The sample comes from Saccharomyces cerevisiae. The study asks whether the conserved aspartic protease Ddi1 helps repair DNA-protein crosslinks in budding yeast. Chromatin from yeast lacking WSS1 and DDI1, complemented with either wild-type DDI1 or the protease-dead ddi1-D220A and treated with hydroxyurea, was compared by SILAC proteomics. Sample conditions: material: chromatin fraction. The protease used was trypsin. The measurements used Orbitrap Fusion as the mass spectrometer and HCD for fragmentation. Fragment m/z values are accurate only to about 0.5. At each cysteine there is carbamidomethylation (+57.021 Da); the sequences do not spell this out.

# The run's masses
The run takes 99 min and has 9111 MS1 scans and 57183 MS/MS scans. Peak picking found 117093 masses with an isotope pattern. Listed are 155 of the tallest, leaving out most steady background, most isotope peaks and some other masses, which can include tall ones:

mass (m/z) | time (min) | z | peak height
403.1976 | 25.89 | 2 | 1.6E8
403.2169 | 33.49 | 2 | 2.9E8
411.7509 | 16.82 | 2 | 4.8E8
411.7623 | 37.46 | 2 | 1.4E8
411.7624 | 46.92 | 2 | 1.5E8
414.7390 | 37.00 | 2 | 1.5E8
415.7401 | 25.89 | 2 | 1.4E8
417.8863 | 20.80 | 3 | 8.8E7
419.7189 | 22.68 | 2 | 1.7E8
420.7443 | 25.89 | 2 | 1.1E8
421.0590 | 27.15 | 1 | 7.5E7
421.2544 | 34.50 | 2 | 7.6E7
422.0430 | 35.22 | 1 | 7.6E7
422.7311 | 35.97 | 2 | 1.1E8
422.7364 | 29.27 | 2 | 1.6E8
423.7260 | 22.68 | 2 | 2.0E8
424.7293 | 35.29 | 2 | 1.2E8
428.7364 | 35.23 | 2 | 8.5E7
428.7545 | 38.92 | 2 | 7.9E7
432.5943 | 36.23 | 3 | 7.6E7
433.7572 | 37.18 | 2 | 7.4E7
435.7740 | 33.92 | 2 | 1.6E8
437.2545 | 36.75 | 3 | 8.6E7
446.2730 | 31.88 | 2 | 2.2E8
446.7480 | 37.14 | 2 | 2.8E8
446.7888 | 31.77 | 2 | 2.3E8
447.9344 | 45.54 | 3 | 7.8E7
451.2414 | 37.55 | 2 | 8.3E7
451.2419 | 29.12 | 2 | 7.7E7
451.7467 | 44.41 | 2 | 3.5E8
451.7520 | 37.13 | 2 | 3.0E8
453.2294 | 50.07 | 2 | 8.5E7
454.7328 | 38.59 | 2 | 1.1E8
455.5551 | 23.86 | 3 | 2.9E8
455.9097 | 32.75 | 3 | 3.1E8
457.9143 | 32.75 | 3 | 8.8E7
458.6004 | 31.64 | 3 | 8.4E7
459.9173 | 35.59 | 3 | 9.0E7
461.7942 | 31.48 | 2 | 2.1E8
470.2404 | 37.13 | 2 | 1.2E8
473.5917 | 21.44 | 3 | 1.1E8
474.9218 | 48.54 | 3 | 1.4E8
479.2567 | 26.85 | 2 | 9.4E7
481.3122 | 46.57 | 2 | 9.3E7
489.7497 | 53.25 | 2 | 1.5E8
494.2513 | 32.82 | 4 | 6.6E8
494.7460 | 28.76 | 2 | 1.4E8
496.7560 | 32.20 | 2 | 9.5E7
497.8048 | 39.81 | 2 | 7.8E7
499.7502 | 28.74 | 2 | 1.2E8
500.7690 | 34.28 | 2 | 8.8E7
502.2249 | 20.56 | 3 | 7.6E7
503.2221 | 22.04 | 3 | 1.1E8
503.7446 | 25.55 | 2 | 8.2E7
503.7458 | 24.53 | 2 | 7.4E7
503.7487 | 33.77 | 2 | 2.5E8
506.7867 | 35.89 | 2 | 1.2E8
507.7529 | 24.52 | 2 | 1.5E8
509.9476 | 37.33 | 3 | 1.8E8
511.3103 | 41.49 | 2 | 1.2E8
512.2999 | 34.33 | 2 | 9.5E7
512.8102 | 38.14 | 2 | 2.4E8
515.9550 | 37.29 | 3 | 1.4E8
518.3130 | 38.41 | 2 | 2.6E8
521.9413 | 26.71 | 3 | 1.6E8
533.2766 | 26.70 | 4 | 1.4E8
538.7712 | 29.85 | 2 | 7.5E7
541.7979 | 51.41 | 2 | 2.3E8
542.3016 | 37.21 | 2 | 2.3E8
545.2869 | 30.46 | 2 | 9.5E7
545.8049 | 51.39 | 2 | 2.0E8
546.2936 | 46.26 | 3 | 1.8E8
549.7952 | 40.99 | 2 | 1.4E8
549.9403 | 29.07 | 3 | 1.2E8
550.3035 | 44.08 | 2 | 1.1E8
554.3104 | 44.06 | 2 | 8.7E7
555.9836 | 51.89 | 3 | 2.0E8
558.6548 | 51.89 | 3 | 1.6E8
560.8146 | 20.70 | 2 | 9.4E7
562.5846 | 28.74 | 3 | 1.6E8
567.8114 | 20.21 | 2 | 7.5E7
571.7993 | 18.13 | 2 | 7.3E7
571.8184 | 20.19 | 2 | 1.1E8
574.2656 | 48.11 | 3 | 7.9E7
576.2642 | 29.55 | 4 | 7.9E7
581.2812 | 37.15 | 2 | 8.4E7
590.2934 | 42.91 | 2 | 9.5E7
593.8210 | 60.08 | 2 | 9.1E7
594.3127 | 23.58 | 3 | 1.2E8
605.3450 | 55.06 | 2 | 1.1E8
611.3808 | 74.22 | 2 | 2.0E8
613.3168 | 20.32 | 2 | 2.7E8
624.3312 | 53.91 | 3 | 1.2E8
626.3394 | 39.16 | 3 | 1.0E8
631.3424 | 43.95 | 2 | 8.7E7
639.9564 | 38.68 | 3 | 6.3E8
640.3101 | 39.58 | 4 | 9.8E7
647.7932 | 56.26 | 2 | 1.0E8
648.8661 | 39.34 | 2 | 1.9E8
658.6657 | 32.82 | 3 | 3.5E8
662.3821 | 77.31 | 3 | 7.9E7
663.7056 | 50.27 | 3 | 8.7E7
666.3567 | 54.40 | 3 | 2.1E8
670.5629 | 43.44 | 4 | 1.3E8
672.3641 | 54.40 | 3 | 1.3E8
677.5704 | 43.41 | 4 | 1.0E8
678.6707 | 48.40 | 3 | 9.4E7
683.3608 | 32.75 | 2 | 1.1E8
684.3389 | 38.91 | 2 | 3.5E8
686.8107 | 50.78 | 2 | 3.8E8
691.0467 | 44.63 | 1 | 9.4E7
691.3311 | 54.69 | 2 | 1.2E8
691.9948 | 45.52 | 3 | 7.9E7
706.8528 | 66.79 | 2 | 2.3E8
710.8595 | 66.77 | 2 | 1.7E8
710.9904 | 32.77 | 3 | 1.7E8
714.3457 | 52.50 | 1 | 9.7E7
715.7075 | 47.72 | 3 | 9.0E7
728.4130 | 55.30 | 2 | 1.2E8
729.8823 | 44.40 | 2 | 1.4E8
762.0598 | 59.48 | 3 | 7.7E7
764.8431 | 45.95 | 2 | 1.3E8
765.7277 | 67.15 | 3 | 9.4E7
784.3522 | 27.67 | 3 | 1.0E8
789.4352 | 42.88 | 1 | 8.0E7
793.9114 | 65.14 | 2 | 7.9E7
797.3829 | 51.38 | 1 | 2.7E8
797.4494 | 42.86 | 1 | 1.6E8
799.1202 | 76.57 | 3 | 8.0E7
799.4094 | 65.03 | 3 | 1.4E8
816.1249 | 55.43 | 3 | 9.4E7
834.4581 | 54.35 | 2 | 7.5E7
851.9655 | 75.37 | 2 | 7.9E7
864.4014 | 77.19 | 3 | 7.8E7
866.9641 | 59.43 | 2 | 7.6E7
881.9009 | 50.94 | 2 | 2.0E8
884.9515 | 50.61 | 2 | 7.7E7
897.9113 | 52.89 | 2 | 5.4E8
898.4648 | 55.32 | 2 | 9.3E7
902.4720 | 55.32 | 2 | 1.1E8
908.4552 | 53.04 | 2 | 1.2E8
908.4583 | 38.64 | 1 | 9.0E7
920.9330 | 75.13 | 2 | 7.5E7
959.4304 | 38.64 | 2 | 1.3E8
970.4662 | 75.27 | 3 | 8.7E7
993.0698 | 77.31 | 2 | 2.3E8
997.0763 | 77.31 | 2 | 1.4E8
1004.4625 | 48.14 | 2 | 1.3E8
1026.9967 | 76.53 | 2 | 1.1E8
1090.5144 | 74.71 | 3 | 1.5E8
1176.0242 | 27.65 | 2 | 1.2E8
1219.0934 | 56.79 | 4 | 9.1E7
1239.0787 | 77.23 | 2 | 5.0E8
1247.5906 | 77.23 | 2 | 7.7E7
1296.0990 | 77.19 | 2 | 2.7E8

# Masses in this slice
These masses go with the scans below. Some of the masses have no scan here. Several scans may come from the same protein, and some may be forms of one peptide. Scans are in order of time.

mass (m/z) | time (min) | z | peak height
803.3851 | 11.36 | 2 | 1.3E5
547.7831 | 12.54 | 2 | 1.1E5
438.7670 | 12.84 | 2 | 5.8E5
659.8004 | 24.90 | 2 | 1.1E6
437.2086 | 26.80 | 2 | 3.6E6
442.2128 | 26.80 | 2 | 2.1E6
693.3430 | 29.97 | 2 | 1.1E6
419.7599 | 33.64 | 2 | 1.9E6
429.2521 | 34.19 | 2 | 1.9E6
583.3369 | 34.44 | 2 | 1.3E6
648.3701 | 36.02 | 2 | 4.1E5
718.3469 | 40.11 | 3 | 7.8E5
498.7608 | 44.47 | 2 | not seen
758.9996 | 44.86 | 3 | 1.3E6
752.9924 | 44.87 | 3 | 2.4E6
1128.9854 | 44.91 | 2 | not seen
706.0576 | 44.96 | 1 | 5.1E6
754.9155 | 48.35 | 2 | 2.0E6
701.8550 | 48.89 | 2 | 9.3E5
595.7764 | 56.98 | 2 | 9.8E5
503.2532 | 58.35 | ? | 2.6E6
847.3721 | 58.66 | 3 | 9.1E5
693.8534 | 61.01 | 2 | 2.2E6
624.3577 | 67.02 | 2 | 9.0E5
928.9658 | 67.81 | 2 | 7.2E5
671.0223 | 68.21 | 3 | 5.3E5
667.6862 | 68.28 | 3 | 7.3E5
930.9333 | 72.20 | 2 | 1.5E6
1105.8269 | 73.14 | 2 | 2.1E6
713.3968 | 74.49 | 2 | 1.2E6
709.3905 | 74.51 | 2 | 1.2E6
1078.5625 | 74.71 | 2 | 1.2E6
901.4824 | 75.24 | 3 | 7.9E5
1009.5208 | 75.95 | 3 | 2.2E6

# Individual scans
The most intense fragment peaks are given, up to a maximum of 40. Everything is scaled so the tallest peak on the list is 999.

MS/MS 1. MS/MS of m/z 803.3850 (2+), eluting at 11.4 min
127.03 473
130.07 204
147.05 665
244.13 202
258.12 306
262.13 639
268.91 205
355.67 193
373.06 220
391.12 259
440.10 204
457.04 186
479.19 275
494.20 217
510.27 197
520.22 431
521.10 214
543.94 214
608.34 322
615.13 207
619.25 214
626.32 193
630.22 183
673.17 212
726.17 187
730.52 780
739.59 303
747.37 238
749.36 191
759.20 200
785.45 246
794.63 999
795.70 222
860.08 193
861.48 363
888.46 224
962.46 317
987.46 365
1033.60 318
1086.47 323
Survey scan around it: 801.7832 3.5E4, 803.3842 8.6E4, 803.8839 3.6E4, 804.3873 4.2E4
Annotation:
| m/z | ion |
|---|---|
| 794.63 | prec-H2O^2+ |
| 730.52 | b12^2+ |
| 147.05 | y1 |
| 262.13 | y2 |
| 520.22 | y4 |
| 987.46 | b8 |
| 1086.47 | b9 |
| 608.34 | b10^2+ |
| 391.12 | y3 |
| 888.46 | b7 |
| 373.06 | y3-H2O |
| 494.20 | b8^2+ |
| 619.25 | y5 |
| 543.94 | b9^2+ |
| 130.07 | y1-NH3 |
| 244.13 | b2 |
| 759.20 | b6 |
| 630.22 | b5 |
Potential peptides:
  SRKEEEEVVEEDK (confidence 0.99)
Protein: 25S rRNA (cytosine(2870)-C(5))-methyltransferase (NOP2, P40991)

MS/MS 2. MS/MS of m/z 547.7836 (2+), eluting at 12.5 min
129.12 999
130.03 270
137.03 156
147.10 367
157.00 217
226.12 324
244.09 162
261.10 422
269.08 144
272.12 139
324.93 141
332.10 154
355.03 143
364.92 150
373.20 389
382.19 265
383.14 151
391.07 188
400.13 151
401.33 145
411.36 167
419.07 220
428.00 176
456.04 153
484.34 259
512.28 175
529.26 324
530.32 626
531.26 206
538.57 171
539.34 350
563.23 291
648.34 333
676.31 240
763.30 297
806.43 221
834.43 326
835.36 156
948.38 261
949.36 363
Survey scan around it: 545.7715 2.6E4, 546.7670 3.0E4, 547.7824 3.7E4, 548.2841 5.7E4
Annotation:
| m/z | ion |
|---|---|
| 129.12 | a1 |
| 261.10 | y2 |
| 147.10 | y1 |
| 834.43 | b7 |
| 763.30 | b6 |
| 563.23 | b4 |
| 382.19 | b6^2+ |
| 948.38 | b8 |
| 676.31 | b5 |
| 806.43 | y7-NH3 or a7 |
| 419.07 | y4 |
| 538.57 | prec-H2O^2+ |
| 244.09 | a2 or y2-NH3 |
| 835.36 | b7 13C |
| 332.10 | y3 |
| 272.12 | b2 |
Potential peptides:
  RDYQISANK (confidence 0.95)
Protein: N-glycosylase/DNA lyase (OGG1, P53397)

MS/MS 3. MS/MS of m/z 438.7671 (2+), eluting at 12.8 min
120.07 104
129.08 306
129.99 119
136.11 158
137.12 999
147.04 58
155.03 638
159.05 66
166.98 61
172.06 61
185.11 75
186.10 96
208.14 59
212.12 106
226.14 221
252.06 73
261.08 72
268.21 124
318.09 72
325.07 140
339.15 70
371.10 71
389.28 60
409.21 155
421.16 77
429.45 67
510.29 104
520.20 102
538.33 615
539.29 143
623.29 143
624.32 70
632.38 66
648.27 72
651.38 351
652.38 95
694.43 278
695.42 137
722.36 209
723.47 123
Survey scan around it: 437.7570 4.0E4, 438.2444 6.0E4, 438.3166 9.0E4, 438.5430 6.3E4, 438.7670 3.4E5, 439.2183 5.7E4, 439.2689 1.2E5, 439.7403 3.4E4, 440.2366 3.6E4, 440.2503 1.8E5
Annotation:
| m/z | ion |
|---|---|
| 137.12 | y1-H2O |
| 155.03 | y1 |
| 538.33 | b4 |
| 651.38 | b5 |
| 694.43 | a6 |
| 226.14 | y2 |
| 722.36 | b6 |
| 409.21 | b3 |
| 539.29 | b4 13C |
| 723.47 | b6 13C |
| 510.29 | a4 |
| 520.20 | b4-H2O |
| 652.38 | b5 13C |
| 252.06 | a2 |
| 339.15 | y3 |
| 208.14 | y2-H2O |
Potential peptides:
  R[Label:13C(6)15N(4)]LEELAK[Label:13C(6)15N(2)] (confidence 0.99)
Protein: ISWI one complex protein 2 (IOC2, Q12072)

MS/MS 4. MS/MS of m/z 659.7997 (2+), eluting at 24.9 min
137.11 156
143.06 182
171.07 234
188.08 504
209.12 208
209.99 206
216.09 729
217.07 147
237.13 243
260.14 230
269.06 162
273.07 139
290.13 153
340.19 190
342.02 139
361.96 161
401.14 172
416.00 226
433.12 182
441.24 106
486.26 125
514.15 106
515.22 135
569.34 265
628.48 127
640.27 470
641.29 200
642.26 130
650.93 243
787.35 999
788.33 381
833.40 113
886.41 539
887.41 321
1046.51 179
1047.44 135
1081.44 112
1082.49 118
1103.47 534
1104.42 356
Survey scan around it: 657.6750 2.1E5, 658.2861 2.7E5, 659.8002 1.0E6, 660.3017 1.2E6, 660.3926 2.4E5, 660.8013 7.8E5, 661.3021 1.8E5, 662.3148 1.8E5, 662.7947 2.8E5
Annotation:
| m/z | ion |
|---|---|
| 787.35 | y7 |
| 216.09 | b2 |
| 886.41 | y8 |
| 1103.47 | y10 |
| 188.08 | a2 |
| 640.27 | y6 |
| 788.33 | y7 13C |
| 1104.42 | y10 13C |
| 887.41 | y8 13C |
| 569.34 | y5 |
| 650.93 | prec-H2O^2+ |
| 416.00 | b4-NH3 |
| 641.29 | y6 13C |
| 340.19 | y3 |
| 433.12 | b4 |
| 1046.51 | y9 |
| 269.06 | y2 |
| 137.11 | y1-H2O |
| 273.07 | b3 |
| 515.22 | b5-NH3 |
| 1047.44 | y9 13C |
| 514.15 | b5-H2O |
Potential peptides:
  NTGCVFANDANK[Label:13C(6)15N(2)] (confidence 0.99)
Protein: 25S rRNA (cytosine(2870)-C(5))-methyltransferase (NOP2, P40991)

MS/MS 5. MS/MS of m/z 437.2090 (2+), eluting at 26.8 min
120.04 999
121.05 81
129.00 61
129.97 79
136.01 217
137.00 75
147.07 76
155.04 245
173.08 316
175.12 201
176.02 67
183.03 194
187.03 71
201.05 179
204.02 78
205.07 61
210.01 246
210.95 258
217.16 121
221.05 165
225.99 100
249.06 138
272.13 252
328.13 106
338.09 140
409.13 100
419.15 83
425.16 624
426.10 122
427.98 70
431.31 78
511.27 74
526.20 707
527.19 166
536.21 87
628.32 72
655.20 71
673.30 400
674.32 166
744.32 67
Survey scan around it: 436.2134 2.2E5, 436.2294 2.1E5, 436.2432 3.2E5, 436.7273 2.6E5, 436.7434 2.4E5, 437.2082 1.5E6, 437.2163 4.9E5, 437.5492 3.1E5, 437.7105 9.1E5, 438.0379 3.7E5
Annotation:
| m/z | ion |
|---|---|
| 120.04 | immonium F |
| 526.20 | y4 |
| 425.16 | y3 |
| 673.30 | y5 |
| 173.08 | a2 |
| 136.01 | immonium Y |
| 175.12 | y1 |
| 183.03 | b2-H2O |
| 201.05 | b2 |
| 674.32 | y5 13C |
| 527.19 | y4 13C |
| 338.09 | y2 |
| 426.10 | y3 13C |
| 328.13 | y5-H2O^2+ |
| 536.21 | b5 |
| 655.20 | y5-H2O |
| 744.32 | y6 |
Potential peptides:
  EAFTSYR (confidence 0.99)
Protein: 25S rRNA (cytosine(2870)-C(5))-methyltransferase (NOP2, P40991)

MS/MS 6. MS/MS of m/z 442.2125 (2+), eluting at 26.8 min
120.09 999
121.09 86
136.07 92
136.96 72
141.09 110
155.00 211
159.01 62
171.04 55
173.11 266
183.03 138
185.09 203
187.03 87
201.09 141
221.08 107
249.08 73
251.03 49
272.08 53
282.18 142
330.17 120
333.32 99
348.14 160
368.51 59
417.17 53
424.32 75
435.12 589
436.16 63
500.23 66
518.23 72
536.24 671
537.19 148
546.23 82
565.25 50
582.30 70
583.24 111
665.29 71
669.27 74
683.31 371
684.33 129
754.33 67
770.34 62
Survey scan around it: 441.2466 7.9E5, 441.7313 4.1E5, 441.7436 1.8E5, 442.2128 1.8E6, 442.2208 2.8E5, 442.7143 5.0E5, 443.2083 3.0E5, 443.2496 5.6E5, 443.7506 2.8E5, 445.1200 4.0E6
Compared with scan 5, the neutral mass is about 10.01 Da heavier. Recurring here: scan 5's b2. Shifted by that mass: that scan's y1 to 185.09, y3 to 435.12, y4 to 536.24, y5 to 683.31, y6 to 754.33.
Annotation:
| m/z | ion |
|---|---|
| 120.09 | immonium F |
| 536.24 | y4 |
| 435.12 | y3 |
| 683.31 | y5 |
| 173.11 | a2 |
| 185.09 | y1 |
| 348.14 | b3 or y2 |
| 537.19 | y4 13C |
| 201.09 | b2 |
| 183.03 | b2-H2O |
| 684.33 | y5 13C |
| 330.17 | b3-H2O or y2-H2O |
| 333.32 | y5-H2O^2+ |
| 136.07 | immonium Y |
| 665.29 | y5-H2O |
| 754.33 | y6 |
| 436.16 | y3 13C |
| 417.17 | y3-H2O |
Potential peptides:
  EAFTSYR[Label:13C(6)15N(4)] (confidence 0.99)
Protein: 25S rRNA (cytosine(2870)-C(5))-methyltransferase (NOP2, P40991)

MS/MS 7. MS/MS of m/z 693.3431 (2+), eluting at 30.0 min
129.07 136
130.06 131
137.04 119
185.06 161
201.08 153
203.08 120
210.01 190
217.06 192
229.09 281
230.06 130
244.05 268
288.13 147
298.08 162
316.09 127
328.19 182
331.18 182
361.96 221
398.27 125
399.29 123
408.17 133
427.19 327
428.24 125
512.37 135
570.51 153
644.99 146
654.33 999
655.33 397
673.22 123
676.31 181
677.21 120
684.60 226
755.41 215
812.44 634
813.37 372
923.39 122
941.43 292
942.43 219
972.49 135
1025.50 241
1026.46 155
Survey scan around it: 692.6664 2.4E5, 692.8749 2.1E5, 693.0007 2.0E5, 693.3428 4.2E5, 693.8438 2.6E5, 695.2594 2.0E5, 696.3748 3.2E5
Annotation:
| m/z | ion |
|---|---|
| 654.33 | y6 |
| 812.44 | y8 |
| 655.33 | y6 13C |
| 813.37 | y8 13C |
| 427.19 | b4-H2O |
| 941.43 | y9 |
| 229.09 | b2 |
| 942.43 | y9 13C |
| 755.41 | y7 |
| 298.08 | b3-H2O or y2 |
| 185.06 | y1 |
| 201.08 | a2 |
| 288.13 | a3 |
| 316.09 | b3 |
| 428.24 | b4-H2O 13C |
| 923.39 | y9-H2O |
Potential peptides:
  LDSEEGTPSTAIR[Label:13C(6)15N(4)] (confidence 0.99)
Protein: Cyclin-dependent protein kinase PHO85 (PHO85, P17157)

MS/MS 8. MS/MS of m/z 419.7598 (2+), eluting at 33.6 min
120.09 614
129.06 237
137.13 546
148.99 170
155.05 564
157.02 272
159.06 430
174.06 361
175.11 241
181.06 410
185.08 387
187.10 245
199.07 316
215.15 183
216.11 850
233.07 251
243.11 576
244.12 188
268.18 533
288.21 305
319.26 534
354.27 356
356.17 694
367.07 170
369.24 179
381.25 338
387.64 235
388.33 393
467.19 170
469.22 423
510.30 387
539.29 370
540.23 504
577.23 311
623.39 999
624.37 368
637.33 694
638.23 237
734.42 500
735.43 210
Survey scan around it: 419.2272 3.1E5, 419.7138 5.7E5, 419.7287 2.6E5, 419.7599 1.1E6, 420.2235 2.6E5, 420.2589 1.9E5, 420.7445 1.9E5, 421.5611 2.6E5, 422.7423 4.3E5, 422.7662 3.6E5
Annotation:
| m/z | ion |
|---|---|
| 623.39 | y5 |
| 216.11 | b2 |
| 155.05 | y1 |
| 137.13 | y1-H2O |
| 268.18 | y2 |
| 510.30 | y4 |
| 624.37 | y5 13C |
| 381.25 | y3 |
| 199.07 | b2-NH3 |
Potential peptides:
  SQIELIK[Label:13C(6)15N(2)] (confidence 0.99)
Protein: Translation machinery-associated protein 20 (TMA20, P89886)

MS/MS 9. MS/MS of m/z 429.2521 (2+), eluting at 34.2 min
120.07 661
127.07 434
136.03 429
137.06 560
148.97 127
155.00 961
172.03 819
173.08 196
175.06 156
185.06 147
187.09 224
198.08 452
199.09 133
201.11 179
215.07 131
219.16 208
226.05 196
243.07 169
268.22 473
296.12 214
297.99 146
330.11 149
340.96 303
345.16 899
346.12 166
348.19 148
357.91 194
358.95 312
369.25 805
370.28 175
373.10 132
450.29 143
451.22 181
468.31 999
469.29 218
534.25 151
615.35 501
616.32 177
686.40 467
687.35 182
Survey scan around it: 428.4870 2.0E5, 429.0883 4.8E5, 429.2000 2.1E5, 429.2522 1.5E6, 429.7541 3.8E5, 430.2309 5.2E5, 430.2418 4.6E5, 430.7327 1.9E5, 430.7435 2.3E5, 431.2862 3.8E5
Annotation:
| m/z | ion |
|---|---|
| 468.31 | y4 |
| 155.00 | y1 or b2-NH3 |
| 172.03 | b2 |
| 369.25 | y3 |
| 120.07 | immonium F |
| 137.06 | y1-H2O |
| 615.35 | y5 |
| 268.22 | y2 |
| 686.40 | y6 |
| 469.29 | y4 13C |
| 226.05 | b3-NH3 |
| 687.35 | y6 13C |
| 616.32 | y5 13C |
| 370.28 | y3 13C |
| 243.07 | b3 |
| 450.29 | y4-H2O |
| 373.10 | b4-NH3 |
| 215.07 | a3 |
Potential peptides:
  GNAFVTLK[Label:13C(6)15N(2)] (confidence 0.99)
Protein: Eukaryotic translation initiation factor 4B (TIF3, P34167)

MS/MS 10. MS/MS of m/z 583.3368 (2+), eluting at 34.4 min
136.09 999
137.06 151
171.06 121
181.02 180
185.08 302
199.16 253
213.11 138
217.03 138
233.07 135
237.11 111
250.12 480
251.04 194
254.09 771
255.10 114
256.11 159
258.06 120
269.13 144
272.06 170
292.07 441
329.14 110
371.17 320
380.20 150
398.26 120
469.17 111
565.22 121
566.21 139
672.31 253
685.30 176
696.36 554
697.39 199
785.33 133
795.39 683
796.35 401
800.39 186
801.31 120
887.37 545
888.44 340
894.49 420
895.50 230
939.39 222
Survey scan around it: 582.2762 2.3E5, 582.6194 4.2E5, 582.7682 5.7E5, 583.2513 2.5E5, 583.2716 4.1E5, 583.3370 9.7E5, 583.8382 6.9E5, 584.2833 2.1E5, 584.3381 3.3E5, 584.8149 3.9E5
Annotation:
| m/z | ion |
|---|---|
| 254.09 | b3-H2O |
| 795.39 | y7 |
| 696.36 | y6 |
| 292.07 | y5^2+ |
| 894.49 | y8 |
| 796.35 | y7 13C |
| 371.17 | b4 |
| 895.50 | y8 13C |
| 697.39 | b7 |
| 272.06 | b3 |
| 380.20 | y3-H2O |
| 269.13 | y2 |
| 566.21 | y5-NH3 |
| 565.22 | y5-H2O |
| 398.26 | y3 |
| 469.17 | y4 |
Potential peptides:
  GTIVVINAENK[Label:13C(6)15N(2)] (confidence 0.99)
Protein: Translation machinery-associated protein 20 (TMA20, P89886)

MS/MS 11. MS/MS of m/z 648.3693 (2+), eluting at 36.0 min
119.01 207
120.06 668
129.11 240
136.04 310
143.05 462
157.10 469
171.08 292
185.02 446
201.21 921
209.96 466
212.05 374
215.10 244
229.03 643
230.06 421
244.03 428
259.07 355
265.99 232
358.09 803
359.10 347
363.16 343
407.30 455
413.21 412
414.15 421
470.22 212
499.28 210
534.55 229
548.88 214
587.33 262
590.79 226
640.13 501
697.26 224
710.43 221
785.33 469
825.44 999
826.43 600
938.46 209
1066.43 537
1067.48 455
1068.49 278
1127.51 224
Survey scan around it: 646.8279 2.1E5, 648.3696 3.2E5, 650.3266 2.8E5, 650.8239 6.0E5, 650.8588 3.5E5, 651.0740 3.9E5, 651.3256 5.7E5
Annotation:
| m/z | ion |
|---|---|
| 825.44 | y7 |
| 201.21 | a2 |
| 358.09 | b3 |
| 229.03 | b2 |
| 826.43 | y7 13C |
| 640.13 | prec-NH3^2+ |
| 413.21 | y7^2+ |
| 129.11 | y1-H2O |
| 534.55 | y9^2+ |
| 590.79 | y10^2+ |
| 710.43 | y6-H2O |
| 470.22 | y8^2+ |
| 499.28 | y4 |
| 938.46 | y8 |
Potential peptides:
  DIELPTQPVRK (confidence 0.99)
Protein: Ubiquitin-binding protein CUE5 (CUE5, Q08412)

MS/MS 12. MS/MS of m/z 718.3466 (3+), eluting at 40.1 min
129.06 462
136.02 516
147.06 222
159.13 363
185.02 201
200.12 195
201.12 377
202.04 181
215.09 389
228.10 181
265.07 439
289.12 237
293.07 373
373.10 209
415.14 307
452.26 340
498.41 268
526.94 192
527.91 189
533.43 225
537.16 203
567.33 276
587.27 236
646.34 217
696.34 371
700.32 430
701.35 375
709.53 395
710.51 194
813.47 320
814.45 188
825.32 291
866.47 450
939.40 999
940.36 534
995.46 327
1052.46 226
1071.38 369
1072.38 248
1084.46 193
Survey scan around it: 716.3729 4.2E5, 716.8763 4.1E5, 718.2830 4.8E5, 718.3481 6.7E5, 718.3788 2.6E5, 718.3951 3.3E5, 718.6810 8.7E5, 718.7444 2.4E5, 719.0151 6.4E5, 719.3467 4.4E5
Annotation:
| m/z | ion |
|---|---|
| 939.40 | y8 |
| 940.36 | y8 13C |
| 136.02 | immonium Y |
| 129.06 | y1-H2O |
| 700.32 | b6 |
| 201.12 | y2-NH3 |
| 696.34 | y6 |
| 452.26 | y4 |
| 813.47 | b7 |
| 825.32 | y7 |
| 567.33 | y5 |
| 289.12 | y3 |
| 587.27 | b5 |
| 1052.46 | y9 |
| 147.06 | y1 |
| 200.12 | b2 |
| 526.94 | y9^2+ |
| 814.45 | b7 13C |
Potential peptides:
  AKEEELINSSINEEDYAAK (confidence 0.99)
Protein: Suppressor of mar1-1 protein (SUM1, P46676)

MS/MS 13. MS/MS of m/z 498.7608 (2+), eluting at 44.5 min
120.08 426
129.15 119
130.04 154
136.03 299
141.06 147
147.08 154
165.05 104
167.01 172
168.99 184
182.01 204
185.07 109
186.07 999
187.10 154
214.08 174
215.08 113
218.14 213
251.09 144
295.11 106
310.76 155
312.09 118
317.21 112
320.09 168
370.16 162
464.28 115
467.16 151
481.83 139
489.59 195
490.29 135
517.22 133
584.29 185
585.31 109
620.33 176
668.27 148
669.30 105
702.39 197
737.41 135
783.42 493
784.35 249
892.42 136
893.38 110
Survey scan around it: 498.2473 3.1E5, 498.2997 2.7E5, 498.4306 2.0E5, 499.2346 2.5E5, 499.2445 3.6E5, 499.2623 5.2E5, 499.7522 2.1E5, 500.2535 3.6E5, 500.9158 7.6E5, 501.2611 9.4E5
Annotation:
| m/z | ion |
|---|---|
| 186.07 | a2 |
| 783.42 | y7 |
| 120.08 | immonium F |
| 784.35 | y7 13C |
| 218.14 | y2 |
| 489.59 | prec-H2O^2+ |
| 214.08 | b2 |
| 147.08 | y1 |
| 130.04 | y1-NH3 |
| 668.27 | y6 |
| 129.15 | y1-H2O |
| 312.09 | b3-NH3 |
| 464.28 | y4 |
| 317.21 | y3 |
Potential peptides:
  NVDGFFVAK (confidence 0.99)
Protein: 25S rRNA (cytosine(2870)-C(5))-methyltransferase (NOP2, P40991)

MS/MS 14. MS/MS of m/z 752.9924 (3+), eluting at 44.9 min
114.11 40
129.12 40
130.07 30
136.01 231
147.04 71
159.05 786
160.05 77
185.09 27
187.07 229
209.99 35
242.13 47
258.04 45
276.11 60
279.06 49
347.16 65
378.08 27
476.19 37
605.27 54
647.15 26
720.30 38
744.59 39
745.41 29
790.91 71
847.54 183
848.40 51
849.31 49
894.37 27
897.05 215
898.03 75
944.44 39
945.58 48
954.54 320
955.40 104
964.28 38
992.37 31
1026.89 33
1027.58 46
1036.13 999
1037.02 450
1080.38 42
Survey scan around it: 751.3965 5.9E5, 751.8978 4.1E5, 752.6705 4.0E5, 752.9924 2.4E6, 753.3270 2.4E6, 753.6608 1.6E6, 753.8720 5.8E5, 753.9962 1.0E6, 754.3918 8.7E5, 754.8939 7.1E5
Annotation:
| m/z | ion |
|---|---|
| 1036.13 | y17^2+ |
| 159.05 | a2 |
| 954.54 | y16^2+ |
| 136.01 | immonium Y |
| 187.07 | b2 |
| 897.05 | y15^2+ |
| 847.54 | y14^2+ |
| 147.04 | y1 |
| 790.91 | y13^2+ |
| 347.16 | y3 |
| 276.11 | y2 |
| 605.27 | y5 |
| 258.04 | y2-H2O |
| 129.12 | y1-H2O |
| 964.28 | y8 |
| 720.30 | y6 |
| 476.19 | y4 |
| 1026.89 | y17-H2O^2+ |
Potential peptides:
  SVYDVLRTEDDDEDEEAEK (confidence 0.99)
Protein: Eukaryotic translation initiation factor 4B (TIF3, P34167)

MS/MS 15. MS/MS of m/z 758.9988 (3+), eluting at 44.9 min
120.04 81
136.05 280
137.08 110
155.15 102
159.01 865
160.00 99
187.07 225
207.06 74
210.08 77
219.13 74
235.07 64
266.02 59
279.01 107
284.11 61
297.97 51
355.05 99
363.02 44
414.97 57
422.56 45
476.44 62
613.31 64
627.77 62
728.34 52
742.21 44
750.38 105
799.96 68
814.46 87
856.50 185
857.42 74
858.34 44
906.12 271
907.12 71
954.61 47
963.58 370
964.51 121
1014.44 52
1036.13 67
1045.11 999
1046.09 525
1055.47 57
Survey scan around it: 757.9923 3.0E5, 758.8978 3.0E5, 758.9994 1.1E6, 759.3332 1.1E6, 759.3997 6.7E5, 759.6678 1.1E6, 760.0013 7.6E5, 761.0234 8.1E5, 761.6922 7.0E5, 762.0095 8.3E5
Relative to scan 14, the neutral mass is about 18.02 Da heavier. The peaks in common include scan 14's b2. Shifted by that mass, divided by the ion's charge: scan 14's y13^2+ to 799.96, y14^2+ to 856.50, y15^2+ to 906.12, y16^2+ to 963.58, y17^2+ to 1045.11.
Annotation:
| m/z | ion |
|---|---|
| 1045.11 | y17^2+ |
| 159.01 | a2 |
| 963.58 | y16^2+ |
| 136.05 | immonium Y |
| 906.12 | y15^2+ |
| 187.07 | b2 |
| 856.50 | y14^2+ |
| 155.15 | y1 |
| 355.05 | y3 |
| 799.96 | y13^2+ |
| 1036.13 | y17-H2O^2+ |
| 613.31 | y5 |
| 284.11 | y2 |
| 1055.47 | b9-H2O |
| 728.34 | y6 |
| 954.61 | y16-H2O^2+ |
Potential peptides:
  SVYDVLR[Label:13C(6)15N(4)]TEDDDEDEEAEK[Label:13C(6)15N(2)] (confidence 0.99)
Protein: Eukaryotic translation initiation factor 4B (TIF3, P34167)

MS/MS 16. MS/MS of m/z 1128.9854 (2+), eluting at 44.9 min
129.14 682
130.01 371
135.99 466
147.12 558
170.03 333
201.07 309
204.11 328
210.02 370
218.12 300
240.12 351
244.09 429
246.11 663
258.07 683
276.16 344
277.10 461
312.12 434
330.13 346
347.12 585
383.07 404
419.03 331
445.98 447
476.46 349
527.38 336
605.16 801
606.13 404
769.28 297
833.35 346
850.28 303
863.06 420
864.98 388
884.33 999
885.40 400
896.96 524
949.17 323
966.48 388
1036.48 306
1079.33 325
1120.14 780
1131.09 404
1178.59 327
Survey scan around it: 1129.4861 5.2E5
Same neutral mass as scan 14, in a different charge state and at about the same time. Recurring here: that scan's y1, y2, y3, y5 and y15^2+.
Annotation:
| m/z | ion |
|---|---|
| 605.16 | y5 |
| 1120.14 | prec-H2O^2+ |
| 129.14 | y1-H2O |
| 347.12 | y3 |
| 147.12 | y1 |
| 896.96 | y15^2+ |
| 135.99 | immonium Y |
| 606.13 | y5 13C |
| 833.35 | b7 |
| 276.16 | y2 |
| 1178.59 | b10 |
| 1079.33 | y9 |
| 769.28 | b13^2+ |
Potential peptides:
  SVYDVLRTEDDDEDEEAEK (confidence 0.99)
Protein: Eukaryotic translation initiation factor 4B (TIF3, P34167)

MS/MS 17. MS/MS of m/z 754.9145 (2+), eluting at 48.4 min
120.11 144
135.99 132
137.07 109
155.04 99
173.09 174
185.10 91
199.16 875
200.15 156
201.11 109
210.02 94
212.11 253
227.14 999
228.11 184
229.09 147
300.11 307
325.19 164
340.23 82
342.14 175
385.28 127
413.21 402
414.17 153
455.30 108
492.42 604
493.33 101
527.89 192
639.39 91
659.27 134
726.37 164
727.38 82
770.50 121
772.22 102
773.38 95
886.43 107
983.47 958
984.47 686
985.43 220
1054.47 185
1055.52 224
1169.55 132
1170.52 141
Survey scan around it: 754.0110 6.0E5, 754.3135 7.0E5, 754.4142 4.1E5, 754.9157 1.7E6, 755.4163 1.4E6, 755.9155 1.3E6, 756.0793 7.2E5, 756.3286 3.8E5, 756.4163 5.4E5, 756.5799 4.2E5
Annotation:
| m/z | ion |
|---|---|
| 227.14 | b2 |
| 983.47 | y10 |
| 199.16 | a2 |
| 984.47 | y10 13C |
| 492.42 | y10^2+ |
| 212.11 | y2 |
| 527.89 | y11^2+ |
| 1054.47 | y11 |
| 325.19 | y3 |
| 726.37 | y8 |
| 1169.55 | y12 |
| 455.30 | b4 |
| 886.43 | y9 |
| 155.04 | y1 |
| 639.39 | y7 |
| 727.38 | y8 13C |
| 340.23 | b3 |
Potential peptides:
  ILLDAPCSGTGVIGK[Label:13C(6)15N(2)] (confidence 0.99)
Protein: 25S rRNA (cytosine(2870)-C(5))-methyltransferase (NOP2, P40991)

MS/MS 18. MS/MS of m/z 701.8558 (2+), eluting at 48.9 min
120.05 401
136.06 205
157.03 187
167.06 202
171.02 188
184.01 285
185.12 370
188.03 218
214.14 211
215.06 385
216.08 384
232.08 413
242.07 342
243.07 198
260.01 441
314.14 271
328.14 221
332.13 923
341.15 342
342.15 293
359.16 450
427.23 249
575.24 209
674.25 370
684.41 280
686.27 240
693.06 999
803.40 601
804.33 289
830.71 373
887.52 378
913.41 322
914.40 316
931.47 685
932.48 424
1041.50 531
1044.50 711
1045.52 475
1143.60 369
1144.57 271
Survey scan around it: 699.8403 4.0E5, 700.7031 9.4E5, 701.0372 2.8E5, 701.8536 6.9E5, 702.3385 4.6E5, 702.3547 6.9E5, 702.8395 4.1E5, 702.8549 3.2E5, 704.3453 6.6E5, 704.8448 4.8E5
Annotation:
| m/z | ion |
|---|---|
| 693.06 | prec-H2O^2+ |
| 332.13 | y2 |
| 1044.50 | y8 |
| 931.47 | y7 |
| 803.40 | y6 |
| 1045.52 | y8 13C |
| 359.16 | b3 |
| 260.01 | b2 |
| 932.48 | y7 13C |
| 232.08 | a2 |
| 120.05 | immonium F |
| 674.25 | y5 |
| 185.12 | y1 |
| 1143.60 | y9 |
| 242.07 | b2-H2O |
| 341.15 | b3-H2O |
| 804.33 | y6 13C |
| 314.14 | y2-H2O |
| 1144.57 | y9 13C |
| 575.24 | y4 |
| 167.06 | y1-H2O |
Potential peptides:
  QMVIQEVQDFR[Label:13C(6)15N(4)] (confidence 0.99)
Protein: Mitogen-activated protein kinase SLT2/MPK1 (SLT2, Q00772)

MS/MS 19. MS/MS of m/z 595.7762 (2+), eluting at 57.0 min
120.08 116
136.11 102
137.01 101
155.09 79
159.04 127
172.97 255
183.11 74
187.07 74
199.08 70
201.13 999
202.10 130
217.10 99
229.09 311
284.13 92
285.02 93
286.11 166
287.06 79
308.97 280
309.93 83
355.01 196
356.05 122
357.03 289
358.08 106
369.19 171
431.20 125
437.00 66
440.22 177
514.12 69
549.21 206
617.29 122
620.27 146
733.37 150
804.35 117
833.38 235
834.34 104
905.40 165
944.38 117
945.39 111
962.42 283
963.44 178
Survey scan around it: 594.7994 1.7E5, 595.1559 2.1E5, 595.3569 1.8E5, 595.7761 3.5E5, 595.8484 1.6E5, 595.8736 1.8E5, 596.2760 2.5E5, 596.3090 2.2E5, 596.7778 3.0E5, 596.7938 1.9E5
Annotation:
| m/z | ion |
|---|---|
| 201.13 | a2 |
| 229.09 | b2 |
| 962.42 | y7 |
| 833.38 | y6 |
| 963.44 | y7 13C |
| 159.04 | immonium W |
| 431.20 | y3 |
| 617.29 | y4 |
| 944.38 | y7-H2O |
| 120.08 | immonium F |
| 834.34 | y6 13C |
| 284.13 | y2 |
| 155.09 | y1 |
Potential peptides:
  DLESEWFEK[Label:13C(6)15N(2)] (confidence 0.99)
Protein: ISWI one complex protein 2 (IOC2, Q12072)

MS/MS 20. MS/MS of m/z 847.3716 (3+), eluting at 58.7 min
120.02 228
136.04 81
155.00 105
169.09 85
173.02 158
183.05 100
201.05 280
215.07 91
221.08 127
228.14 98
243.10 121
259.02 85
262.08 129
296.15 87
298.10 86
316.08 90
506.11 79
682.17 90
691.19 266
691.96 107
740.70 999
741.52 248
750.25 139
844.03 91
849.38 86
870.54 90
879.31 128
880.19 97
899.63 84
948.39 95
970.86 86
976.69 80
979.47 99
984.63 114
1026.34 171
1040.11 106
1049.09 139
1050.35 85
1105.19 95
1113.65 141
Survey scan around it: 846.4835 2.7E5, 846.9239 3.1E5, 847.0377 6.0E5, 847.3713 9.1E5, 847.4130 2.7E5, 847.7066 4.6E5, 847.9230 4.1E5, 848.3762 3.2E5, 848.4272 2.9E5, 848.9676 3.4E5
Annotation:
| m/z | ion |
|---|---|
| 201.05 | b2 |
| 120.02 | immonium F |
| 1026.34 | y8 |
| 173.02 | a2 |
| 1113.65 | y19^2+ |
| 750.25 | y6 |
| 1049.09 | y18^2+ |
| 262.08 | y2 |
| 879.31 | y7 |
| 984.63 | y17^2+ |
| 1040.11 | y18-H2O^2+ |
| 183.05 | b2-H2O |
| 296.15 | b3-H2O |
| 899.63 | y15^2+ |
| 506.11 | y4 |
Potential peptides:
  EALEEGIIHSDFATFEDEEDDK with an M+1 precursor (confidence 0.90)
Protein: 25S rRNA (cytosine(2870)-C(5))-methyltransferase (NOP2, P40991)

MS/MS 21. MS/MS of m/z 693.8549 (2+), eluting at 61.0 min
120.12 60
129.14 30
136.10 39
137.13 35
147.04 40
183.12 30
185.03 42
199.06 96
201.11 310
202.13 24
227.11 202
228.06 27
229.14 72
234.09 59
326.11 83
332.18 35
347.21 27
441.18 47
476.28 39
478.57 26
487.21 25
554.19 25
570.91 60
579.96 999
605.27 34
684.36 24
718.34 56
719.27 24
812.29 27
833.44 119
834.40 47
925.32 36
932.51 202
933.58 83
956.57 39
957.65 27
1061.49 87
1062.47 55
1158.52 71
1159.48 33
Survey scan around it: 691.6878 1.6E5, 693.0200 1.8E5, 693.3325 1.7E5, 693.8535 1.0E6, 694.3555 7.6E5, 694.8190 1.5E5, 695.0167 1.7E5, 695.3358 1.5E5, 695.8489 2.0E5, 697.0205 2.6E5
Annotation:
| m/z | ion |
|---|---|
| 579.96 | y10^2+ |
| 201.11 | a2 |
| 932.51 | y8 |
| 833.44 | y7 |
| 1061.49 | y9 |
| 933.58 | y8 13C |
| 326.11 | b3 |
| 229.14 | b2 |
| 1158.52 | y10 |
| 234.09 | y2 |
| 718.34 | y6 |
| 1062.47 | y9 13C |
| 834.40 | y7 13C |
| 147.04 | y1 |
| 476.28 | y4 |
| 605.27 | y5 |
| 1159.48 | y10 13C |
| 129.14 | y1-H2O |
| 347.21 | y3 |
| 554.19 | b5 |
| 719.27 | y6 13C |
Potential peptides:
  DLPEVDLEELSK (confidence 0.99)
Protein: 25S rRNA (cytosine(2870)-C(5))-methyltransferase (NOP2, P40991)

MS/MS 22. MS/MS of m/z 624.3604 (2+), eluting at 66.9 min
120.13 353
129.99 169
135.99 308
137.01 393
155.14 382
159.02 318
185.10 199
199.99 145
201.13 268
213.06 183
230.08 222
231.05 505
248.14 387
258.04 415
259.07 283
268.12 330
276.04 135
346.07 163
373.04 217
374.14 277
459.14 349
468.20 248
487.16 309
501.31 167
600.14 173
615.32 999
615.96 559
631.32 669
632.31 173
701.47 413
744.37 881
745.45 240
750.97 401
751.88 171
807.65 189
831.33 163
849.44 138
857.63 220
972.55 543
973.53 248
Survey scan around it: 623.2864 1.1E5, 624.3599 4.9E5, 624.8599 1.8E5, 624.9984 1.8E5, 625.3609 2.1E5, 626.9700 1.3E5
Annotation:
| m/z | ion |
|---|---|
| 615.32 | prec-H2O^2+ |
| 744.37 | y6 |
| 631.32 | y5 |
| 972.55 | y8 |
| 258.04 | b2-H2O |
| 137.01 | y1-H2O |
| 248.14 | a2 |
| 155.14 | y1 |
| 120.13 | immonium F |
| 268.12 | y2 |
| 487.16 | b4-NH3 |
| 135.99 | immonium Y |
| 374.14 | b3-NH3 |
| 468.20 | y4 |
| 973.53 | y8 13C |
| 745.45 | y6 13C |
| 857.63 | y7 |
| 373.04 | b3-H2O |
| 600.14 | b5-NH3 |
| 632.31 | y5 13C |
| 849.44 | b7-H2O |
| 276.04 | b2 |
Potential peptides:
  QFDIIYSIIK[Label:13C(6)15N(2)] (confidence 0.99)
Protein: ISWI one complex protein 2 (IOC2, Q12072)

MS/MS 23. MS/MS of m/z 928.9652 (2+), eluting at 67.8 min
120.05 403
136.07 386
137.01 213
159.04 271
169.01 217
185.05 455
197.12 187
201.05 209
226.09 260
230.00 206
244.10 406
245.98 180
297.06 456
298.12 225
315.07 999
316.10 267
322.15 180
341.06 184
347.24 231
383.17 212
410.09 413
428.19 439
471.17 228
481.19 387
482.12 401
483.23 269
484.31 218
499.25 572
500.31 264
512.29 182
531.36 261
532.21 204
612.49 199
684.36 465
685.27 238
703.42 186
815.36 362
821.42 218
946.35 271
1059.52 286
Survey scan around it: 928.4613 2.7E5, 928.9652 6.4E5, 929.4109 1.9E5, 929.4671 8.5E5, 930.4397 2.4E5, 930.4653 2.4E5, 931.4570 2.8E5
Annotation:
| m/z | ion |
|---|---|
| 315.07 | b3 |
| 499.25 | b5 |
| 684.36 | y6 |
| 297.06 | b3-H2O |
| 428.19 | b4 |
| 410.09 | b4-H2O |
| 244.10 | b2 |
| 482.12 | b5-NH3 |
| 481.19 | b5-H2O |
| 815.36 | y7 |
| 1059.52 | y9 |
| 946.35 | y8 |
| 226.09 | b2-H2O |
| 685.27 | y6 13C |
| 471.17 | a5 |
| 612.49 | b6 |
Potential peptides:
  ENALAIGELMMGTEEIK[Label:13C(6)15N(2)] (confidence 0.99)
Protein: Translation machinery-associated protein 20 (TMA20, P89886)

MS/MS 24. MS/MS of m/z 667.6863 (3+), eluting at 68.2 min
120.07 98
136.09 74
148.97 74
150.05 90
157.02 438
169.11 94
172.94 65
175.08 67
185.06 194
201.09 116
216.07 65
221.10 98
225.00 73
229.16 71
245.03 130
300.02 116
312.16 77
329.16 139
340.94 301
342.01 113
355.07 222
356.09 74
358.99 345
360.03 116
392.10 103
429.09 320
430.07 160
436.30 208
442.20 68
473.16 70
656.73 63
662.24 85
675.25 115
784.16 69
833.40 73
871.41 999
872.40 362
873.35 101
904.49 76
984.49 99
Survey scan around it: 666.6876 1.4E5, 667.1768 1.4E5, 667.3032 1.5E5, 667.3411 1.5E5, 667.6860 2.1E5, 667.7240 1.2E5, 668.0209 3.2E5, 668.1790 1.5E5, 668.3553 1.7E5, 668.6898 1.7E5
Annotation:
| m/z | ion |
|---|---|
| 871.41 | y7 |
| 157.02 | y1-H2O or a2 |
| 872.40 | y7 13C |
| 429.09 | b4 |
| 436.30 | y7^2+ |
| 185.06 | b2 |
| 329.16 | y8^3+ or y5-H2O^2+ |
| 300.02 | b3 |
| 675.25 | y5 |
| 984.49 | y8 |
| 221.10 | y3^2+ |
| 120.07 | immonium F |
| 312.16 | y2 |
| 904.49 | b8 |
| 136.09 | immonium Y |
| 175.08 | y1 |
| 656.73 | y11^2+ |
Potential peptides:
  AIDEFITNLIPVYAEHR (confidence 0.99)
Protein: ISWI one complex protein 2 (IOC2, Q12072)

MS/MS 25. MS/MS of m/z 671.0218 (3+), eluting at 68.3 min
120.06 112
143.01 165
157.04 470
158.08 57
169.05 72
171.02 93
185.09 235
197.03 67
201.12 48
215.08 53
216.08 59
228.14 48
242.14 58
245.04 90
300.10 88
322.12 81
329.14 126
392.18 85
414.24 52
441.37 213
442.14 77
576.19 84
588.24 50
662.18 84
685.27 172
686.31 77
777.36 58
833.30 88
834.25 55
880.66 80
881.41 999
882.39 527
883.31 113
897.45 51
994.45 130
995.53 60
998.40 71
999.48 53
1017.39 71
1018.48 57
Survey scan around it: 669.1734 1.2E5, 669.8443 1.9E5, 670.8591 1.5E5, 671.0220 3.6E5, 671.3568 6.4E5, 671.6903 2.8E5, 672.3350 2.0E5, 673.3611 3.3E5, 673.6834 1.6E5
Compared with scan 24, the neutral mass is about 10.01 Da heavier. The peaks in common include that scan's b3. Moved by the same mass, divided by the ion's charge: scan 24's y2 to 322.12, y5 to 685.27, y7 to 881.41, y7^2+ to 441.37, y8 to 994.45.
Annotation:
| m/z | ion |
|---|---|
| 881.41 | y7 |
| 882.39 | y7 13C |
| 157.04 | a2 |
| 185.09 | y1 or b2 |
| 441.37 | y7^2+ |
| 685.27 | y5 |
| 994.45 | y8 |
| 120.06 | immonium F |
| 300.10 | b3 |
| 576.19 | b5 |
| 662.18 | y11^2+ |
| 322.12 | y2 |
| 686.31 | y5 13C |
| 1017.39 | b9 |
| 995.53 | y8 13C |
| 1018.48 | b9 13C |
| 215.08 | b4^2+ |
Potential peptides:
  AIDEFITNLIPVYAEHR[Label:13C(6)15N(4)] (confidence 0.99)
Protein: ISWI one complex protein 2 (IOC2, Q12072)

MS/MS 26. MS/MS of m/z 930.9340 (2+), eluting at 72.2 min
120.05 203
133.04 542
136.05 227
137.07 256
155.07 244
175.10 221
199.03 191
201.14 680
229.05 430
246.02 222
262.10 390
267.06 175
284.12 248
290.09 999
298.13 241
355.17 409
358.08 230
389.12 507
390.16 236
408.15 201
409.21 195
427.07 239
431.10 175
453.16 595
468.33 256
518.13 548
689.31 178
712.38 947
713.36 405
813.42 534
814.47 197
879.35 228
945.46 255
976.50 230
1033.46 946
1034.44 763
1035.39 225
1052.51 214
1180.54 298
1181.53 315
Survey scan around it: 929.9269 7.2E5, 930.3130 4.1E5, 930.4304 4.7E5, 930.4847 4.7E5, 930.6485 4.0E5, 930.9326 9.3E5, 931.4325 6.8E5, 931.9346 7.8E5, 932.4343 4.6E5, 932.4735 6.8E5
Annotation:
| m/z | ion |
|---|---|
| 712.38 | y6 |
| 1033.46 | y9 |
| 1034.44 | y9 13C |
| 201.14 | a2 |
| 518.13 | b4 |
| 813.42 | y7 |
| 389.12 | b3 |
| 229.05 | b2 |
| 355.17 | y3 |
| 713.36 | y6 13C |
| 1180.54 | y10 |
| 137.07 | y1-H2O |
| 468.33 | y4 |
| 284.12 | y2 |
| 155.07 | y1 |
| 976.50 | y8 |
| 136.05 | immonium Y |
| 120.05 | immonium F |
| 814.47 | y7 13C |
| 267.06 | y2-NH3 |
Potential peptides:
  DICEYFGYTPFLAEK[Label:13C(6)15N(2)] (confidence 0.99)
Protein: 25S rRNA (cytosine(2870)-C(5))-methyltransferase (NOP2, P40991)

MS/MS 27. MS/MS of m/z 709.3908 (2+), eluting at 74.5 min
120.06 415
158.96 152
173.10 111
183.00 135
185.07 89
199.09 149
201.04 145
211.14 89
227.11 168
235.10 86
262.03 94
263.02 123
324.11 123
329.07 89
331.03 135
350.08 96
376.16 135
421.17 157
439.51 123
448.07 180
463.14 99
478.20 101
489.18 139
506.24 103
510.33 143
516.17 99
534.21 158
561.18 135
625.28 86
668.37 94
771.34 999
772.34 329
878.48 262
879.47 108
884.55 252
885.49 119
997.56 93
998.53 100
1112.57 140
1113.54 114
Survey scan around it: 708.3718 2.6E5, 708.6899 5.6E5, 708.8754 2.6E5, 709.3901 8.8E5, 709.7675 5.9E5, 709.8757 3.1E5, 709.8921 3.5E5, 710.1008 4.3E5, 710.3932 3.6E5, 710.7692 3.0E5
Annotation:
| m/z | ion |
|---|---|
| 771.34 | y6 |
| 120.06 | immonium F |
| 772.34 | y6 13C |
| 884.55 | y7 |
| 448.07 | y3 |
| 534.21 | b5 |
| 421.17 | b4 |
| 1112.57 | y9 |
| 561.18 | y4 |
| 885.49 | y7 13C |
| 1113.54 | y9 13C |
| 506.24 | a5 |
| 516.17 | b5-H2O |
| 262.03 | y2 |
| 997.56 | y8 |
Potential peptides:
  ASFDLIPILWDK (confidence 0.99)
Protein: GTP-binding protein RHB1 (RHB1, P25378)

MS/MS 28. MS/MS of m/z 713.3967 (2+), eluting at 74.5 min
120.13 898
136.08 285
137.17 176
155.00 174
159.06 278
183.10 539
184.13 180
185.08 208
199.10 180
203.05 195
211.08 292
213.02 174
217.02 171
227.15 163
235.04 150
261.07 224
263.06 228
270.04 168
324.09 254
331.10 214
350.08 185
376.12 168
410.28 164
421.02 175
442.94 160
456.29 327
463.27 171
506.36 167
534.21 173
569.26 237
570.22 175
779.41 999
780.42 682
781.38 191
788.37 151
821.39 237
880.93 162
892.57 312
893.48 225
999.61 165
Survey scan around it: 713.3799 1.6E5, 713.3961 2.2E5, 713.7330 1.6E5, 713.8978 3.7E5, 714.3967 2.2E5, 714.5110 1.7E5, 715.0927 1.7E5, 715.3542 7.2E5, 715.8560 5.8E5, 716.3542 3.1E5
Compared with scan 27, this peptide measures about 8.01 Da heavier. Shared peaks include scan 27's b4 and b5. Moved by the same mass: that scan's y2 to 270.04, y3 to 456.29, y4 to 569.26, y6 to 779.41, y7 to 892.57.
Annotation:
| m/z | ion |
|---|---|
| 779.41 | y6 |
| 120.13 | immonium F |
| 456.29 | y3 |
| 892.57 | y7 |
| 569.26 | y4 |
| 893.48 | y7 13C |
| 421.02 | b4 |
| 155.00 | y1 |
| 534.21 | b5 |
| 270.04 | y2 |
Potential peptides:
  ASFDLIPILWDK[Label:13C(6)15N(2)] (confidence 0.99)
Protein: GTP-binding protein RHB1 (RHB1, P25378)

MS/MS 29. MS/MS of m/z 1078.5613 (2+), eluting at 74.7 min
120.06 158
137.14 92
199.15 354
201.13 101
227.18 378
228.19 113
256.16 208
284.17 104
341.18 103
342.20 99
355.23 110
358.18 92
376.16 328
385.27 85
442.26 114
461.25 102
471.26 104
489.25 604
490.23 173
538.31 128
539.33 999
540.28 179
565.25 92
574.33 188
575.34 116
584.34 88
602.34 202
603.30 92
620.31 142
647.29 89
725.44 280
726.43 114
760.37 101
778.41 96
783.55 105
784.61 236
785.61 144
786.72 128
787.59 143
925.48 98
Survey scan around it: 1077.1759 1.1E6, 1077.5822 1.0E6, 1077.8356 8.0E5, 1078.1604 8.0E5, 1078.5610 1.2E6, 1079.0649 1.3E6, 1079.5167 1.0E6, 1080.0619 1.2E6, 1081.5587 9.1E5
Annotation:
| m/z | ion |
|---|---|
| 539.33 | y5 |
| 489.25 | b4 |
| 227.18 | b2 |
| 199.15 | a2 |
| 725.44 | y6 |
| 256.16 | y2 |
| 602.34 | b5 |
| 574.33 | a5 |
| 540.28 | y5 13C |
| 490.23 | b4 13C |
| 120.06 | immonium F |
| 442.26 | y4 |
| 726.43 | y6 13C |
| 355.23 | y3 |
| 471.26 | b4-H2O |
| 461.25 | a4 |
| 925.48 | y8 |
| 603.30 | b5 13C |
| 137.14 | y1-H2O |
| 584.34 | b5-H2O |
Potential peptides:
  LIFDIMGTPNESLWPSVTK[Label:13C(6)15N(2)] (confidence 0.99)
Protein: Cyclin-dependent protein kinase PHO85 (PHO85, P17157)

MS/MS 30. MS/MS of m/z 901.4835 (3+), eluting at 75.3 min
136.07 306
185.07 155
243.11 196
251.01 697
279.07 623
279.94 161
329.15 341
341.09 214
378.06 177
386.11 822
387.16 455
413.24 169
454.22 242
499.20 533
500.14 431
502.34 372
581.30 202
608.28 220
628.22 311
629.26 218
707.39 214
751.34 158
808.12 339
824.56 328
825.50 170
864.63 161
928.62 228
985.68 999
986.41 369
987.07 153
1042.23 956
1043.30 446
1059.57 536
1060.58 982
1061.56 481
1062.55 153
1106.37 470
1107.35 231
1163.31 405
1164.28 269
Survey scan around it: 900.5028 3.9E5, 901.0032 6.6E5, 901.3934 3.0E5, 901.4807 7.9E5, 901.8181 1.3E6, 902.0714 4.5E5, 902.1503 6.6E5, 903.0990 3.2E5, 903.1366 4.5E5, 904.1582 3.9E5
Annotation:
| m/z | ion |
|---|---|
| 985.68 | y17^2+ |
| 1060.58 | b19-H2O^2+ or a9 |
| 1042.23 | y18^2+ |
| 251.01 | a2 |
| 279.07 | b2 |
| 1106.37 | y19^2+ |
| 1163.31 | y20^2+ |
| 502.34 | y8^2+ |
| 808.12 | y14^2+ |
| 136.07 | immonium Y |
| 454.22 | y7^2+ |
| 928.62 | y16^2+ |
| 581.30 | y10^2+ |
| 378.06 | b3 |
| 864.63 | y15^2+ |
| 751.34 | y13^2+ |
| 185.07 | y1 |
Potential peptides:
  DYVNQLNQILQVLGTPPDETLR[Label:13C(6)15N(4)]R[Label:13C(6)15N(4)] (confidence 0.99)
Protein: Mitogen-activated protein kinase SLT2/MPK1 (SLT2, Q00772)

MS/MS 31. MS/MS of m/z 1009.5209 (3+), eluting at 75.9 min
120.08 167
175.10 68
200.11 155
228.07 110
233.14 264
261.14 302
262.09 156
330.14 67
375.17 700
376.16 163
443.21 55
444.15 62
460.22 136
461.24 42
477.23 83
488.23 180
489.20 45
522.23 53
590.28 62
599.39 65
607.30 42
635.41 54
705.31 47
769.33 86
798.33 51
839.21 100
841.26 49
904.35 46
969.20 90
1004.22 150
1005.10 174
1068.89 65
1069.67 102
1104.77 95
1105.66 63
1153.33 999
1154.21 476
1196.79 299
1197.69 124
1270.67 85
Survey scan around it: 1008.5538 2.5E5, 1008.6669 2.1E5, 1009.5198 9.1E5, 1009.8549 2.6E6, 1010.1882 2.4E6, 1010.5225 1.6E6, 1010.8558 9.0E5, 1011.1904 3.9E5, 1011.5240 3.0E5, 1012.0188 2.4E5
Annotation:
| m/z | ion |
|---|---|
| 1153.33 | y20^2+ |
| 375.17 | b3 |
| 261.14 | b2 |
| 1196.79 | y21^2+ |
| 233.14 | a2 |
| 488.23 | b4 |
| 120.08 | immonium F |
| 376.16 | b3 13C |
| 460.22 | a4 |
| 839.21 | y14^2+ |
| 1104.77 | y19^2+ |
| 969.20 | y16^2+ |
| 769.33 | y20^3+ |
| 175.10 | y1 |
| 599.39 | y5 |
| 635.41 | b5 |
| 798.33 | y21^3+ |
| 705.31 | b6-NH3 |
| 489.20 | b4 13C |
| 607.30 | a5 |
Potential peptides:
  LFNLFSPAEAMEFFEANEIARPITIR (confidence 0.90)
Protein: 25S rRNA (cytosine(2870)-C(5))-methyltransferase (NOP2, P40991)

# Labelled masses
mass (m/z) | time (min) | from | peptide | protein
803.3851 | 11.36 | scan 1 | SRKEEEEVVEEDK | NOP2
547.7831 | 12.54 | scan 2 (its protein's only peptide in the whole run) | RDYQISANK | OGG1 (rests on one peptide)
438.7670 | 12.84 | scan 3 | R[Label:13C(6)15N(4)]LEELAK[Label:13C(6)15N(2)] | IOC2
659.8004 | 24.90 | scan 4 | NTGCVFANDANK[Label:13C(6)15N(2)] | NOP2
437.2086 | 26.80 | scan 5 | EAFTSYR | NOP2
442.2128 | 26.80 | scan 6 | EAFTSYR[Label:13C(6)15N(4)] | NOP2
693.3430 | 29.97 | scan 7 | LDSEEGTPSTAIR[Label:13C(6)15N(4)] | PHO85
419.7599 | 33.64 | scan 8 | SQIELIK[Label:13C(6)15N(2)] | TMA20
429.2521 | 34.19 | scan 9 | GNAFVTLK[Label:13C(6)15N(2)] | TIF3
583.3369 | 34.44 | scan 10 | GTIVVINAENK[Label:13C(6)15N(2)] | TMA20
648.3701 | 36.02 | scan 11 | DIELPTQPVRK | CUE5
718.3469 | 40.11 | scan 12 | AKEEELINSSINEEDYAAK | SUM1
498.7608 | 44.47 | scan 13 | NVDGFFVAK | NOP2
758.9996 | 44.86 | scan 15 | SVYDVLR[Label:13C(6)15N(4)]TEDDDEDEEAEK[Label:13C(6)15N(2)] | TIF3
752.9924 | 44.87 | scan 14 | SVYDVLRTEDDDEDEEAEK | TIF3
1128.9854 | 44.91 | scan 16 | SVYDVLRTEDDDEDEEAEK | TIF3
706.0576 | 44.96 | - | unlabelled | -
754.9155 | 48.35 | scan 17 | ILLDAPCSGTGVIGK[Label:13C(6)15N(2)] | NOP2
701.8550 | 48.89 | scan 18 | QMVIQEVQDFR[Label:13C(6)15N(4)] | SLT2
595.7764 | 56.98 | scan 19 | DLESEWFEK[Label:13C(6)15N(2)] | IOC2
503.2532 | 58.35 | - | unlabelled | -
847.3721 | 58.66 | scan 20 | EALEEGIIHSDFATFEDEEDDK with an M+1 precursor | NOP2
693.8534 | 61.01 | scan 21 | DLPEVDLEELSK | NOP2
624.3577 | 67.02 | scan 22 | QFDIIYSIIK[Label:13C(6)15N(2)] | IOC2
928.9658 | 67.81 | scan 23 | ENALAIGELMMGTEEIK[Label:13C(6)15N(2)] | TMA20
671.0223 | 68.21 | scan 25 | AIDEFITNLIPVYAEHR[Label:13C(6)15N(4)] | IOC2
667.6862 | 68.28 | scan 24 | AIDEFITNLIPVYAEHR | IOC2
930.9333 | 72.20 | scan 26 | DICEYFGYTPFLAEK[Label:13C(6)15N(2)] | NOP2
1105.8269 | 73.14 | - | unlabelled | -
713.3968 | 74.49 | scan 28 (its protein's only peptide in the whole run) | ASFDLIPILWDK[Label:13C(6)15N(2)] | RHB1 (rests on one peptide)
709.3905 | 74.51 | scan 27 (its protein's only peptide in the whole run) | ASFDLIPILWDK | RHB1 (rests on one peptide)
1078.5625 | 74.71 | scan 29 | LIFDIMGTPNESLWPSVTK[Label:13C(6)15N(2)] | PHO85
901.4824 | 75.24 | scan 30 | DYVNQLNQILQVLGTPPDETLR[Label:13C(6)15N(4)]R[Label:13C(6)15N(4)] | SLT2
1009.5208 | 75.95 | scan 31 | LFNLFSPAEAMEFFEANEIARPITIR | NOP2

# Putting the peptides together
- Scans 1, 4, 5, 6, 13, 17, 20, 21, 26 and 31: 9 peptides of 25S rRNA (cytosine(2870)-C(5))-methyltransferase (NOP2, P40991). These scans cover residues 59-83, 234-274, 369-380, 418-432, 511-517, 537-545 and 571-592 of its 618 residues.
- Scans 3, 19, 22, 24 and 25: 4 peptides of ISWI one complex protein 2 (IOC2, Q12072). These scans cover residues 190-199, 334-350, 390-398 and 700-706 of its 812 residues.
- Scans 7 and 29: 2 peptides of Cyclin-dependent protein kinase PHO85 (PHO85, P17157). These scans cover residues 40-52 and 220-238 of its 305 residues.
- Scans 8, 10 and 23: 3 peptides of Translation machinery-associated protein 20 (TMA20, P89886). These scans cover residues 47-53 and 130-157 of its 181 residues.
- Scans 9, 14, 15 and 16: 2 peptides of Eukaryotic translation initiation factor 4B (TIF3, P34167). These scans cover residues 148-155 and 380-398 of its 436 residues.
- Scans 18 and 30: 2 peptides of Mitogen-activated protein kinase SLT2/MPK1 (SLT2, Q00772). These scans cover residues 237-259 and 349-359 of its 484 residues.